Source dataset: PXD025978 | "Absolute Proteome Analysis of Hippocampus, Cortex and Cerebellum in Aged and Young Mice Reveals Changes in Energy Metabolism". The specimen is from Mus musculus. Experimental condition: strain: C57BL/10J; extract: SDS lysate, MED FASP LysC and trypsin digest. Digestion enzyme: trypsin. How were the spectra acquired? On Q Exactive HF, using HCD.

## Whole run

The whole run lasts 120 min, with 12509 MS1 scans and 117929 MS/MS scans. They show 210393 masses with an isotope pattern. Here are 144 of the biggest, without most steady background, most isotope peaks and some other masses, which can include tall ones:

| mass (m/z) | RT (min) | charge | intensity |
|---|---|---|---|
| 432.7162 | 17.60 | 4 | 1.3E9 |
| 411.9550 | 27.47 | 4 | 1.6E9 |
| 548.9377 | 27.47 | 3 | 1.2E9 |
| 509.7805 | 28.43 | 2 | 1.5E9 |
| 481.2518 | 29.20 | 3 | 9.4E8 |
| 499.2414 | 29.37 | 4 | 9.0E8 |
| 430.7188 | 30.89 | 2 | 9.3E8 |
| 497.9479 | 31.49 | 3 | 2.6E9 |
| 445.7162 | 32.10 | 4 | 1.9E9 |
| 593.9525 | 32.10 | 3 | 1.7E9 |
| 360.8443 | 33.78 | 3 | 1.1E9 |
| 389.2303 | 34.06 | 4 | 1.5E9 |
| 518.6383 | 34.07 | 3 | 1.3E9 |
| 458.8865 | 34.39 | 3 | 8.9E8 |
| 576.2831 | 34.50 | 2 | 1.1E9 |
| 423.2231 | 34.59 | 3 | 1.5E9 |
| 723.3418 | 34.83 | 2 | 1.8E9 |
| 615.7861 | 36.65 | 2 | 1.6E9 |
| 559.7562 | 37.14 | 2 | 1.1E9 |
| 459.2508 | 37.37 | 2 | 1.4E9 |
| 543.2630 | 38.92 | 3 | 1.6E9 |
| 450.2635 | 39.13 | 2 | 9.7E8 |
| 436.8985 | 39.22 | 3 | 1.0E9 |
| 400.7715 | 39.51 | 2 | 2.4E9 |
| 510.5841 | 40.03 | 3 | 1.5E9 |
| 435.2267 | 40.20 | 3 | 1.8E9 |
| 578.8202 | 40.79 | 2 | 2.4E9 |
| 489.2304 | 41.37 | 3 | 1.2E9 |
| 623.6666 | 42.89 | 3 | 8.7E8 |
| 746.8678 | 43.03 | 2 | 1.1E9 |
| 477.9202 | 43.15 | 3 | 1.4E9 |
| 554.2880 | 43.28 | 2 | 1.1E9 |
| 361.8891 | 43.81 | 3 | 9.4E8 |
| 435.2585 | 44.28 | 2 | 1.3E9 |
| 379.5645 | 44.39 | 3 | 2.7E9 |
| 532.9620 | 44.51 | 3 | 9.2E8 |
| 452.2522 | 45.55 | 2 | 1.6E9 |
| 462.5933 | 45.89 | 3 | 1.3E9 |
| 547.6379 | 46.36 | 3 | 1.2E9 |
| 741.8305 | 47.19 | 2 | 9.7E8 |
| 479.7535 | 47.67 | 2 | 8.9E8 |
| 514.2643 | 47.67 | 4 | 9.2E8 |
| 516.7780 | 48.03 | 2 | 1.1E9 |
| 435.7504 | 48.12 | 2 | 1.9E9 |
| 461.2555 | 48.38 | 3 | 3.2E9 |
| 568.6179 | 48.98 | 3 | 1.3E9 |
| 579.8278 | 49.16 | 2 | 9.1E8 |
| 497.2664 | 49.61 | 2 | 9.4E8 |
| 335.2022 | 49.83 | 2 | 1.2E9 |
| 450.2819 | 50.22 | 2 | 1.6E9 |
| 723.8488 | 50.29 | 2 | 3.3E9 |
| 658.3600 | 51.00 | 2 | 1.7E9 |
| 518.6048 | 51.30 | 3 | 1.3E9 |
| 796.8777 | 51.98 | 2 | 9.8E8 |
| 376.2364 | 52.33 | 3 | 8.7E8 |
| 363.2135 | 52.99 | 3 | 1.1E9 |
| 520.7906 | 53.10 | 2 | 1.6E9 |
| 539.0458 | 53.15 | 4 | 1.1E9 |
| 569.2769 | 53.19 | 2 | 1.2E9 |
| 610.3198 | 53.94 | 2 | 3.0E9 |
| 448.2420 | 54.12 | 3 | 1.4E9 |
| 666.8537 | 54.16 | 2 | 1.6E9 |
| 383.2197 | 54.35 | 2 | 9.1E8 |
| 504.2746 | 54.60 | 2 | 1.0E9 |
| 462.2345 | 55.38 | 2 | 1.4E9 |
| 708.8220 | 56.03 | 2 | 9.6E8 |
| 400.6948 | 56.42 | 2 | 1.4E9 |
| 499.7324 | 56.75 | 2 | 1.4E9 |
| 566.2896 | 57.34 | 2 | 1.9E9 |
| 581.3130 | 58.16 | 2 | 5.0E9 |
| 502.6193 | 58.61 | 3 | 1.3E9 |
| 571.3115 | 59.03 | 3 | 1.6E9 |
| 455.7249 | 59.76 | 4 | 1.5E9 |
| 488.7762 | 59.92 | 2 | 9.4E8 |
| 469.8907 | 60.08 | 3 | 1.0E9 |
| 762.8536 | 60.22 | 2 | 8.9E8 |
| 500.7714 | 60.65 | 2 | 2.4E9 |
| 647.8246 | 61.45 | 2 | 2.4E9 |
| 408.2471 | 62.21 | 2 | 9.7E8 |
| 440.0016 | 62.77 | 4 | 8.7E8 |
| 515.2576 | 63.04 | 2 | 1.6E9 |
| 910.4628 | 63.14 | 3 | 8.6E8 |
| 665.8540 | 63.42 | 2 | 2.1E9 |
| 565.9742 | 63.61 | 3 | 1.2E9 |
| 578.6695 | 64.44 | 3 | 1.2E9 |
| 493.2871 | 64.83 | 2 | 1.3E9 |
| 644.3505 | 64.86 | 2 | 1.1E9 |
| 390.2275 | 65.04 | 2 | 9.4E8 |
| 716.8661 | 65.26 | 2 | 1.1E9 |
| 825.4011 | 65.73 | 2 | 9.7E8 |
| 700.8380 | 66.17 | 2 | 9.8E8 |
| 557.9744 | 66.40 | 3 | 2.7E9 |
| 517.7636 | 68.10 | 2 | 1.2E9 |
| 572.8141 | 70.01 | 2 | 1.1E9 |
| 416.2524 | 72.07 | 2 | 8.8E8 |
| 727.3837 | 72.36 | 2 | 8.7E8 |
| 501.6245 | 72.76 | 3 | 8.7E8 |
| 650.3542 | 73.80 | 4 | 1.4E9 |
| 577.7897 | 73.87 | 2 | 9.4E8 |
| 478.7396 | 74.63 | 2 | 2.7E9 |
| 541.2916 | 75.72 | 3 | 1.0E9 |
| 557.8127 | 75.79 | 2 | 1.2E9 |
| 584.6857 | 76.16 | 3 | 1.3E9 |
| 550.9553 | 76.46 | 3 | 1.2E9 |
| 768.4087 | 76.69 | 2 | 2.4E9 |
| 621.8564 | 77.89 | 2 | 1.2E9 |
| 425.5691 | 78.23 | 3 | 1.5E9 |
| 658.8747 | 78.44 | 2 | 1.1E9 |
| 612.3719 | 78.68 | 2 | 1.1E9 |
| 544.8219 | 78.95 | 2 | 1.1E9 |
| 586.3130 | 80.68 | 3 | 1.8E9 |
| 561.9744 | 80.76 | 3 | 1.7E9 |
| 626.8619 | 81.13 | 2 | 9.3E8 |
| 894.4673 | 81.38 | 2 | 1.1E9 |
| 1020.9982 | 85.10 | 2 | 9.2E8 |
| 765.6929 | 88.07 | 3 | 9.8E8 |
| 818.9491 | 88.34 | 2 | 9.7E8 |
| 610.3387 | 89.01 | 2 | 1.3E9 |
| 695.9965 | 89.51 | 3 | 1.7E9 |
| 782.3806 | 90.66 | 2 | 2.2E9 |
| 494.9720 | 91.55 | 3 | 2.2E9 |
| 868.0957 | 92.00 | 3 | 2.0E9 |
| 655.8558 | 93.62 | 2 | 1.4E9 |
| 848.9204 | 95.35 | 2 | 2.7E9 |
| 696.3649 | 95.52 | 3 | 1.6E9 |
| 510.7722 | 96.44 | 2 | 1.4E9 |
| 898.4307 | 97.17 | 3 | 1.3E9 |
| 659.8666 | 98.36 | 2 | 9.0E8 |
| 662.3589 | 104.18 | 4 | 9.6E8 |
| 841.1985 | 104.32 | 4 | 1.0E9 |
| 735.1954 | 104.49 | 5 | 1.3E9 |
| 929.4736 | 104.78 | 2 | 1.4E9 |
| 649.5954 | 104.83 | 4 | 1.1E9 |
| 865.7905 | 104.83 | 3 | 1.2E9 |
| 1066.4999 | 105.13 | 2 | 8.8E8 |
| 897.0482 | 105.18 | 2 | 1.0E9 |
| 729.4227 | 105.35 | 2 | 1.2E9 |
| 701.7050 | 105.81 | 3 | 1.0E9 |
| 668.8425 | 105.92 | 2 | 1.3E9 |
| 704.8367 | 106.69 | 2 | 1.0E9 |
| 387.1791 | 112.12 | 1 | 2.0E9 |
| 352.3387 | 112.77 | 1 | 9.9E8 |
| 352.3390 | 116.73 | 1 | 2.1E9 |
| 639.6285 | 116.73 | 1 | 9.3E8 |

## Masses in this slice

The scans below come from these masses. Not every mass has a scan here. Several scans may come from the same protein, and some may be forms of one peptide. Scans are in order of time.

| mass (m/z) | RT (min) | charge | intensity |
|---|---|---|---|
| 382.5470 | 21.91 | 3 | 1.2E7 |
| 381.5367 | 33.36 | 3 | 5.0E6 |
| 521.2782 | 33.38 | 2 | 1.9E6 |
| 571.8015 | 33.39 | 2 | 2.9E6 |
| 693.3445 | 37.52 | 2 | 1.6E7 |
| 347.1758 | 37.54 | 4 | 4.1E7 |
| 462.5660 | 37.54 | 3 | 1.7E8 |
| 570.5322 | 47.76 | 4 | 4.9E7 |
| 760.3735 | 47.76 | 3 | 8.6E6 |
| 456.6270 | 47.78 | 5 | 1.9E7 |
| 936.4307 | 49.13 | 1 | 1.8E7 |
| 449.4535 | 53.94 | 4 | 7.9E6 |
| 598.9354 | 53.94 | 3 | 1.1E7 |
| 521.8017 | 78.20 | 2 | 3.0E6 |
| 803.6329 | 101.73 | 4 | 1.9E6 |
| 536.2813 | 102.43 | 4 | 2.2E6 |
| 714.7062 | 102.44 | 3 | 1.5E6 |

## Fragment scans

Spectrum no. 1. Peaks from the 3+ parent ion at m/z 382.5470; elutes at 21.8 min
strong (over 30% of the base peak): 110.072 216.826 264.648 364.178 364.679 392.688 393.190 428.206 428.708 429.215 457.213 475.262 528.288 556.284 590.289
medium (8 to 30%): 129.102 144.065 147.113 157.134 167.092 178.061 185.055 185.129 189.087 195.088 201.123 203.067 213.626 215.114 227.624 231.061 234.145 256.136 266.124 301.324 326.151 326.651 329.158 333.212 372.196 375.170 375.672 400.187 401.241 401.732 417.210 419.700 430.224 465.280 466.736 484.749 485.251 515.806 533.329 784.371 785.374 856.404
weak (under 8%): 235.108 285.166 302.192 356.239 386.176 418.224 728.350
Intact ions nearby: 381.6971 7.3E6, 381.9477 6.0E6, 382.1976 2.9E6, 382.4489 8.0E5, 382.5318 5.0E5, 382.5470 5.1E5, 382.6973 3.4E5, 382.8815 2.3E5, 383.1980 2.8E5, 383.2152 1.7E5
Ions assigned:
y6: 590.289
y1-H2O: 129.102
y2: 234.145
y1: 147.113
y4: 418.224
Candidates:
1) KWIKDGPSSK | 0.25

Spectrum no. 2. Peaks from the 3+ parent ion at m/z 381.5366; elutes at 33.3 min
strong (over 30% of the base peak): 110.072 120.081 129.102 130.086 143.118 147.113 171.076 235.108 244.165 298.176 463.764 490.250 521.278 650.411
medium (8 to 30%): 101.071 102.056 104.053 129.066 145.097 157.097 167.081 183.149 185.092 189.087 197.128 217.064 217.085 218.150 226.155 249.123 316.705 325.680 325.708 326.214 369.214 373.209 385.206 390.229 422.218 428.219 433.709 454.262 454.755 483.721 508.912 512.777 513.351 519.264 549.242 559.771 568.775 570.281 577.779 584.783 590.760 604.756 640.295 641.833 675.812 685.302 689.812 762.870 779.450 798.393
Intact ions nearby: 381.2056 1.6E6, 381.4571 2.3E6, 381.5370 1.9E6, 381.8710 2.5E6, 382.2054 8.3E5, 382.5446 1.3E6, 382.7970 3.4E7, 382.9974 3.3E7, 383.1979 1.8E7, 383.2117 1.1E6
Ions assigned:
y1-H2O: 129.102
y1: 147.113
y1-NH3: 130.086
immonium F: 120.081
y2: 244.165
immonium H: 110.072
y8++: 521.278
y7++: 463.764
y5: 650.411
y5++: 325.708
a2: 189.087
b2: 217.085
y6++: 390.229
y2-H2O: 226.155
y6: 779.450
y4: 513.351
immonium E: 102.056
FEHR internal: 570.281
y7-H2O++: 454.755
Candidates:
1) TDFEHRIPK | 0.99

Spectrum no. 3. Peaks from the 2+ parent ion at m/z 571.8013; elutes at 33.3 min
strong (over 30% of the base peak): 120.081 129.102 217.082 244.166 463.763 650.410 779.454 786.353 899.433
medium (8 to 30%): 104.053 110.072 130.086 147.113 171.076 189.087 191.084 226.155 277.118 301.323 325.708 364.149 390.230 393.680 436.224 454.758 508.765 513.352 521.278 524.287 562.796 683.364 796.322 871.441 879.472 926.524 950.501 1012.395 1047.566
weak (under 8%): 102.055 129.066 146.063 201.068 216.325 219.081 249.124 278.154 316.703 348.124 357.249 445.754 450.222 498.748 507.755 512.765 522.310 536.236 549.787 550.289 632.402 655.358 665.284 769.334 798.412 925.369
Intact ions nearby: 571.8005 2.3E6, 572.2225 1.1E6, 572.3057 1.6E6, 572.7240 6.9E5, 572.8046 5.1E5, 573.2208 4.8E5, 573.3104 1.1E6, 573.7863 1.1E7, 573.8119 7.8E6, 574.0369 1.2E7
The same neutral mass as scan 2, at another charge and at about the same time. Recurring here: scan 2's y2, y4, y5, y5++, y6, y6++, y7++ and y8++.
Ions assigned:
y2: 244.166
y7++: 463.763
immonium F: 120.081
y5: 650.410
b6: 786.353
b2: 217.082
y1-H2O: 129.102
b7: 899.433
y6: 779.454
y1: 147.113
y7: 926.524
y2-H2O: 226.155
precursor-H2O++: 562.796
y4: 513.352
y8++: 521.278
a7: 871.441
a2: 189.087
y5++: 325.708
immonium H: 110.072
b6++: 393.680
b3: 364.149
y1-NH3: 130.086
y6++: 390.230
FE internal: 277.118
y7-H2O++: 454.758
y3: 357.249
b8++: 498.748
FE-CO internal: 249.124
b7++: 450.222
immonium E: 102.055
y8-NH3++: 512.765
Candidates:
1) TDFEHRIPK | 0.99

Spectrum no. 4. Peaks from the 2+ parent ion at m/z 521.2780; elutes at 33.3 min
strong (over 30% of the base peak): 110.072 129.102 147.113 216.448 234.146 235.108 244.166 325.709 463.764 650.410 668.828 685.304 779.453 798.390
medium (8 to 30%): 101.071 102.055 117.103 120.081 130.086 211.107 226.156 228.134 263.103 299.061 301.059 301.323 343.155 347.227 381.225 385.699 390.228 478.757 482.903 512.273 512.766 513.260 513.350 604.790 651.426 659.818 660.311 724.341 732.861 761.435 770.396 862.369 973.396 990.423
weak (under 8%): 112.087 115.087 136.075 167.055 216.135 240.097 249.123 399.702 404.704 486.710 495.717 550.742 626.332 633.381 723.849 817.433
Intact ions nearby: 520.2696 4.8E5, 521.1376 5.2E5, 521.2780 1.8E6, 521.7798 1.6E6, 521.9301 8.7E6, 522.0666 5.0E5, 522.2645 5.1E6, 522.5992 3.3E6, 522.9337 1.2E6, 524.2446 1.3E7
Relative to scan 2, the neutral mass is about 101.05 Da lighter. The two peak together, so the shorter may have broken off the longer in the ion source. Shared peaks include scan 2's y1, y2, y4, y5, y5++, y6, y6++ and y7++.
Ions assigned:
a2: 235.108
y2: 244.166
y5: 650.410
b5: 685.304
y1-H2O: 129.102
y6: 779.453
y7++: 463.764
y1: 147.113
b6: 798.390
y5++: 325.709
immonium H: 110.072
b2: 263.103
immonium F: 120.081
precursor-H2O++: 512.273
y4: 513.350
y2-H2O: 226.156
y6++: 390.228
y1-NH3: 130.086
a6: 770.396
precursor-NH3++: 512.766
y6-H2O++: 381.225
immonium E: 102.055
b5++: 343.155
y6-H2O: 761.435
b6++: 399.702
immonium R-NH3: 112.087
y5-NH3: 633.381
Candidates:
1) DFEHRIPK | 0.99

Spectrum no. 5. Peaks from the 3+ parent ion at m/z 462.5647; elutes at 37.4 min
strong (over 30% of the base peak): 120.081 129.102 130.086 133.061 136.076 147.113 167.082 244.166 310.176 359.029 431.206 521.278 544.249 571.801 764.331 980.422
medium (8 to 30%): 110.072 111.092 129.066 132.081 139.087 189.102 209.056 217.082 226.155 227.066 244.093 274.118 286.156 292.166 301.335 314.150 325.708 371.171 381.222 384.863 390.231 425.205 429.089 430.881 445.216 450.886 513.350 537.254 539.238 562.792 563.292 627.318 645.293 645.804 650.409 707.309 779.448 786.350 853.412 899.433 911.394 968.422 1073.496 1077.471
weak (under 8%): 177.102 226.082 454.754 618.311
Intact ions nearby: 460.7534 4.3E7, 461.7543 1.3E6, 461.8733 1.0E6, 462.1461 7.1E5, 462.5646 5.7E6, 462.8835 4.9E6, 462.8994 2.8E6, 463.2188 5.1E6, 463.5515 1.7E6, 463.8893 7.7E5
Relative to scan 3, the neutral mass is about 243.08 Da heavier. Recurring here: scan 3's y1, y2, y4, y5, y5++, y6, y6++ and y8++.
Ions assigned:
y1-H2O: 129.102
y1: 147.113
y9++: 571.801
y2: 244.166
y1-NH3: 130.086
immonium F: 120.081
y8++: 521.278
y5: 650.409
b2: 244.093
y5++: 325.708
b2-NH3: 227.066
y10-NH3++: 627.318
immonium H: 110.072
y2-H2O: 226.155
y6++: 390.231
y4: 513.350
y9-NH3++: 563.292
y9-H2O++: 562.792
y6: 779.448
y6-H2O++: 381.222
b2-H2O: 226.082
y7-H2O++: 454.754
Candidates:
1) DQTDFEHRIPK | 0.99

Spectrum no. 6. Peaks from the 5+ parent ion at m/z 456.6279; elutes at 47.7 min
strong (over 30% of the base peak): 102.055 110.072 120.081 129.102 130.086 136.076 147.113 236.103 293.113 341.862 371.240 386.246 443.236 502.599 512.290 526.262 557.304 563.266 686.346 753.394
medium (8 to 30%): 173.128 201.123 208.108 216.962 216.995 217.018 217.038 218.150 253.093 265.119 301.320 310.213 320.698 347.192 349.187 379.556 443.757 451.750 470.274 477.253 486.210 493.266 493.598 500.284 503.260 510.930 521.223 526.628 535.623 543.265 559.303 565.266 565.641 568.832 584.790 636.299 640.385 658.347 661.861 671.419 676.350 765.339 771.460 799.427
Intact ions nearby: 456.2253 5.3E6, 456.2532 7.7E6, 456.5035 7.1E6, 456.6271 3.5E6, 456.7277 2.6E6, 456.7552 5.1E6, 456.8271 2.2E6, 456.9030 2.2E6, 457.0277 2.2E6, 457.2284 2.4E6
Ions assigned:
immonium H: 110.072
y1-H2O: 129.102
y1: 147.113
y1-NH3: 130.086
immonium E: 102.055
immonium Y: 136.076
b2: 293.113
a2: 265.119
y12+++: 477.253
y13+++: 510.930
b4: 521.223
y5: 640.385
y5++: 320.698
Candidates:
1) YEIDLDTSDHAHLEHISRK | 0.90
Probable co-eluting peptide: RTLEGELHDLRGQVAK, charge 4, m/z 456.25; its peaks: y2 218.150, b3 371.240, b4 500.284, b5 557.304, b6 686.346, b7 799.427

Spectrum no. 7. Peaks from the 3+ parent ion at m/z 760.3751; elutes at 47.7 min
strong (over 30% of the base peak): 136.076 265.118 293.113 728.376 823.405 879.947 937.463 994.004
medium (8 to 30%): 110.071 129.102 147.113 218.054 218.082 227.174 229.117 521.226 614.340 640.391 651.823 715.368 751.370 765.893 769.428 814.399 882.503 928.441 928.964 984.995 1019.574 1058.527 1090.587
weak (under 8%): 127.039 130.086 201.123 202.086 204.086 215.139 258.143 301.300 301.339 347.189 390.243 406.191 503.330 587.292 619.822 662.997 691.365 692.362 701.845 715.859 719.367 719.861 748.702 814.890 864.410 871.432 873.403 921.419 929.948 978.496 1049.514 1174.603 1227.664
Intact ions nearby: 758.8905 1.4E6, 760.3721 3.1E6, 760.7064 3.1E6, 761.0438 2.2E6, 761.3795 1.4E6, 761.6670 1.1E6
Same neutral mass as scan 6, at another charge and at about the same time. Shared peaks include scan 6's b2, b4, y1 and y5.
Ions assigned:
b2: 293.113
a2: 265.118
y16++: 937.463
immonium Y: 136.076
y17++: 994.004
y14++: 823.405
y15++: 879.947
y13++: 765.893
y10++: 614.340
y8: 1019.574
y5: 640.391
y12++: 715.368
b4: 521.226
y1: 147.113
y6: 769.428
y1-H2O: 129.102
y17-H2O++: 984.995
y18++: 1058.527
y14-H2O++: 814.399
y16-H2O++: 928.441
immonium H: 110.071
ID internal: 229.117
y7: 882.503
y14-NH3++: 814.890
y3: 390.243
y1-NH3: 130.086
y10: 1227.664
y18-H2O++: 1049.514
y15-NH3++: 871.432
IS internal: 201.123
y4: 503.330
b3: 406.191
Candidates:
1) YEIDLDTSDHAHLEHISRK | 0.99

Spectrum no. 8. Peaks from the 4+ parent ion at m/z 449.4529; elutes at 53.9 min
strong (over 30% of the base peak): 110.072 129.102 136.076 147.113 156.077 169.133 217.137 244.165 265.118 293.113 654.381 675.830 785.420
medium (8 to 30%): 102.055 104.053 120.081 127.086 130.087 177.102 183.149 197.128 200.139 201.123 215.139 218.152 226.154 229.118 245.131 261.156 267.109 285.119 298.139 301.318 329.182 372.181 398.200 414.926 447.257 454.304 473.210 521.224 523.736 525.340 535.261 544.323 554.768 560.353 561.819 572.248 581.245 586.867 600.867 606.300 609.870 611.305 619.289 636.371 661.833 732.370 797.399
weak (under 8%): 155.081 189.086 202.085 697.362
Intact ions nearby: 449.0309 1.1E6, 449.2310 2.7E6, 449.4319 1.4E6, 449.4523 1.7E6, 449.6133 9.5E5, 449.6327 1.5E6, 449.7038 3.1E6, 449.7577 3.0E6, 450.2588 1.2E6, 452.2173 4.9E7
Relative to scan 7, the neutral mass is about 484.32 Da lighter. The peaks in common include scan 7's b2 and b4. Shifted by that mass, divided by the ion's charge: that scan's y8 to 535.261 (y4 here), y10++ to 372.181 (y6++ here), y12++ to 473.210 (y8++ here), y13++ to 523.736 (y9++ here), y14++ to 581.245 (y10++ here).
Ions assigned:
immonium Y: 136.076
y1: 156.077
b2: 293.113
immonium H: 110.072
a2: 265.118
immonium E: 102.055
y8++: 473.210
b4: 521.224
y9++: 523.736
y2: 285.119
y6++: 372.181
y5: 606.300
y10++: 581.245
y2-H2O: 267.109
y10-H2O++: 572.248
y3: 398.200
y4: 535.261
Candidates:
1) YEIDLDTSDHAHLEH | 0.99

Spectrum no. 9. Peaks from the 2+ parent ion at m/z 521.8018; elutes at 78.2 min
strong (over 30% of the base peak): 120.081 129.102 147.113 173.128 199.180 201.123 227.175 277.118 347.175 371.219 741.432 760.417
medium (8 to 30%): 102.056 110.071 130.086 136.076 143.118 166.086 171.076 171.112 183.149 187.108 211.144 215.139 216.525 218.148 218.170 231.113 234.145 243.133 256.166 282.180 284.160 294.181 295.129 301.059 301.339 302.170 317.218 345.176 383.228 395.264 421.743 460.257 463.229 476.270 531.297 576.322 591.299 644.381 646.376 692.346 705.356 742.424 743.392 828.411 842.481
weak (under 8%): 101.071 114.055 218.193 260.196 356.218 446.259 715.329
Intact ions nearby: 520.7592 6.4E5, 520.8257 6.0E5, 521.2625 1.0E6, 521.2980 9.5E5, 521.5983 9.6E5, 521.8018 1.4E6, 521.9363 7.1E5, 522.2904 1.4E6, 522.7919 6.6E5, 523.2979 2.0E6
Ions assigned:
a2: 173.128
b2: 201.123
y1: 147.113
y7: 741.432
y3: 347.175
y1-H2O: 129.102
y7++: 371.219
y1-NH3: 130.086
PLA internal: 282.180
y5: 531.297
y8: 842.481
y6: 644.381
b3: 302.170
PLAL internal: 395.264
y4: 460.257
b3-H2O: 284.160
TPLA internal: 383.228
y8++: 421.743
Candidates:
1) SITPLALPCK | 0.99

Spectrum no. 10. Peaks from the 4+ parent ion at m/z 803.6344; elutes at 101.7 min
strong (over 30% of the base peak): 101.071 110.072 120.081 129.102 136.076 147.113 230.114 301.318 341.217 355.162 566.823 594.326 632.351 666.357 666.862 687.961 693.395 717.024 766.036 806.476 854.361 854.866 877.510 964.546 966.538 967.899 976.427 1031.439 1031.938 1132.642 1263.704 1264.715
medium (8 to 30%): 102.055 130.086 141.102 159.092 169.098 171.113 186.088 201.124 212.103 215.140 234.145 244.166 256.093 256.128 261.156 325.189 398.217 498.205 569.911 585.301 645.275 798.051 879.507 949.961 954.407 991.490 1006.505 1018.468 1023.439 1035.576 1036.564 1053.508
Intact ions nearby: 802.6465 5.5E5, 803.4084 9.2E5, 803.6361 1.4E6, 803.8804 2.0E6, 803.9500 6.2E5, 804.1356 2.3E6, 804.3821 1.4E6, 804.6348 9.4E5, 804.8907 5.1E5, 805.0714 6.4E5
Ions assigned:
y9: 964.546
y11: 1132.642
b19-NH3++: 1031.938
y6: 693.395
b16-NH3++: 854.866
PEQ internal: 355.162
immonium F: 120.081
immonium H: 110.072
b16-H2O++: 854.361
y1-H2O: 129.102
y11++: 566.823
y1: 147.113
y5: 594.326
b18-NH3++: 967.899
b18++: 976.427
a1: 101.071
y7: 806.476
b19-H2O++: 1031.439
ASA internal: 230.114
y8: 877.510
y2: 234.145
b10-H2O++: 498.205
ASA-H2O internal: 212.103
PA internal: 169.098
PA-CO internal: 141.102
y1-NH3: 130.086
b2: 186.088
PAS internal: 256.128
immonium E: 102.055
b3-NH3: 256.093
HLF internal: 398.217
y10: 1035.576
Candidates:
1) QGSATDNVCHLFAEHDPEQPASAIVNFVSK | 0.90

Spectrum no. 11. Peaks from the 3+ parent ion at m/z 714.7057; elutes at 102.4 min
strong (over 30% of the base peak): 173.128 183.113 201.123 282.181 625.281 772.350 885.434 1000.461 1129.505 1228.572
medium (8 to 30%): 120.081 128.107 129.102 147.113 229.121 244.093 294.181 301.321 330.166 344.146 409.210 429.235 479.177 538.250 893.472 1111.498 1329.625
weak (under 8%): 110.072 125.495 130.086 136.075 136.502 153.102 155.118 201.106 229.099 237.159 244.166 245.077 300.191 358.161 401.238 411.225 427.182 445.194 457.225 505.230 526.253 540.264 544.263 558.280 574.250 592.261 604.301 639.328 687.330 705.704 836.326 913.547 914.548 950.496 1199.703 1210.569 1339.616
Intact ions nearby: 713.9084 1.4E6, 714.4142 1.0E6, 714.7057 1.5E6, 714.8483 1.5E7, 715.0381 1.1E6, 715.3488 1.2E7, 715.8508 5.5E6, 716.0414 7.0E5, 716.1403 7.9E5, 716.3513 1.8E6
Ions assigned:
y1: 147.113
y15++: 893.472
immonium F: 120.081
y1-H2O: 129.102
b3: 244.093
y2: 244.166
y1-NH3: 130.086
y8: 950.496
immonium H: 110.072
Candidates:
1) AGDLSNELVRHFLIECTPK | 0.90
Probable co-eluting peptide: VTVEDLFSEDFK, charge 2, m/z 714.85; its peaks: b2 201.123, y2 294.181, b3 300.191, y3 409.210, b4 429.235, y4 538.250, b5 544.263, y5 625.281, y6 772.350, y7 885.434, y8 1000.461, y9 1129.505, y10 1228.572, y11 1329.625

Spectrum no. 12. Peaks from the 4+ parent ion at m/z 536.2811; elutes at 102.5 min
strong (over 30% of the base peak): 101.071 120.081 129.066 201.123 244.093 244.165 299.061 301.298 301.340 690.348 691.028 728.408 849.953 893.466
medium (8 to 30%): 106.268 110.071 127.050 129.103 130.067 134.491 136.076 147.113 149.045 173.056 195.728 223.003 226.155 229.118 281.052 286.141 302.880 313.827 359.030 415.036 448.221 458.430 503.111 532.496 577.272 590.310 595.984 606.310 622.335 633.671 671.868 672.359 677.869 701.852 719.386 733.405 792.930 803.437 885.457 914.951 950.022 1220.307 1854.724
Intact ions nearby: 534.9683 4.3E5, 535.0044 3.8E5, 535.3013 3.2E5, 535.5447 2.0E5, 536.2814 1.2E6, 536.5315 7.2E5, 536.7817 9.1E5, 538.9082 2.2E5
Same neutral mass as scan 11, at another charge and at about the same time. Recurring here: scan 11's b3, y1, y2 and y15++.
Ions assigned:
y15++: 893.466
LS internal: 201.123
y2: 244.165
b3: 244.093
b2: 129.066
immonium F: 120.081
y14++: 849.953
y6: 690.348
y18+++: 691.028
y12++: 728.408
a2: 101.071
y2-H2O: 226.155
y7: 803.437
y11++: 671.868
y13++: 792.930
y1-H2O: 129.103
y10++: 622.335
y1: 147.113
immonium H: 110.071
y15+++: 595.984
DL internal: 229.118
y5: 577.272
y4: 448.221
y16+++: 633.671
GDL internal: 286.141
y16++: 950.022
GD internal: 173.056
Candidates:
1) AGDLSNELVRHFLIECTPK | 0.99

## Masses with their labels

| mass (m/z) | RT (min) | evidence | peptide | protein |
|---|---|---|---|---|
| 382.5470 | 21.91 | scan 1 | KWIKDGPSSK (only a guess) | Tns3, if the peptide is right |
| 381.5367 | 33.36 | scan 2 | TDFEHRIPK | Pfkm (or a close relative) |
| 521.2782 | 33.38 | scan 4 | DFEHRIPK | Pfkm (or a close relative) |
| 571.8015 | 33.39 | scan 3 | TDFEHRIPK | Pfkm (or a close relative) |
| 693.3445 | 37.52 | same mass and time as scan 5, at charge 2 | DQTDFEHRIPK | Pfkm |
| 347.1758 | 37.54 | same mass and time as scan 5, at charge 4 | DQTDFEHRIPK | Pfkm |
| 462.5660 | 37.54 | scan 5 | DQTDFEHRIPK | Pfkm |
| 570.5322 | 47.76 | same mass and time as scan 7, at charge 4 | YEIDLDTSDHAHLEHISRK | Pfkm |
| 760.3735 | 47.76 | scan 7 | YEIDLDTSDHAHLEHISRK | Pfkm |
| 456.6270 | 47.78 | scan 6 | YEIDLDTSDHAHLEHISRK | Pfkm |
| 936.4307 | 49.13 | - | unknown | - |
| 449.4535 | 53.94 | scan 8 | YEIDLDTSDHAHLEH | Pfkm |
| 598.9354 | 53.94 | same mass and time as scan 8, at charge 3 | YEIDLDTSDHAHLEH | Pfkm |
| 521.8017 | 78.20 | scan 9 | SITPLALPCK | Tns3 |
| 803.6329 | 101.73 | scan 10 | QGSATDNVCHLFAEHDPEQPASAIVNFVSK | Tns3 |
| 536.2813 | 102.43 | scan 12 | AGDLSNELVRHFLIECTPK | Tns3 |
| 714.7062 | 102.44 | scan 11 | AGDLSNELVRHFLIECTPK | Tns3 |

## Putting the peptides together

- Scans 2, 3, 4, 5, 6, 7 and 8: 5 peptides of ATP-dependent 6-phosphofructokinase, muscle type (Pfkm, P47857). These scans cover residues 728-738 and 755-773 of its 780 residues. 2 of the peptides could also come from a close relative.
- Scans 9, 10, 11 and 12: 3 peptides of Tensin-3 (Tns3, Q5SSZ5). These scans cover residues 1221-1239, 1263-1272 and 1402-1431 of its 1440 residues. Scan 1 may belong here too.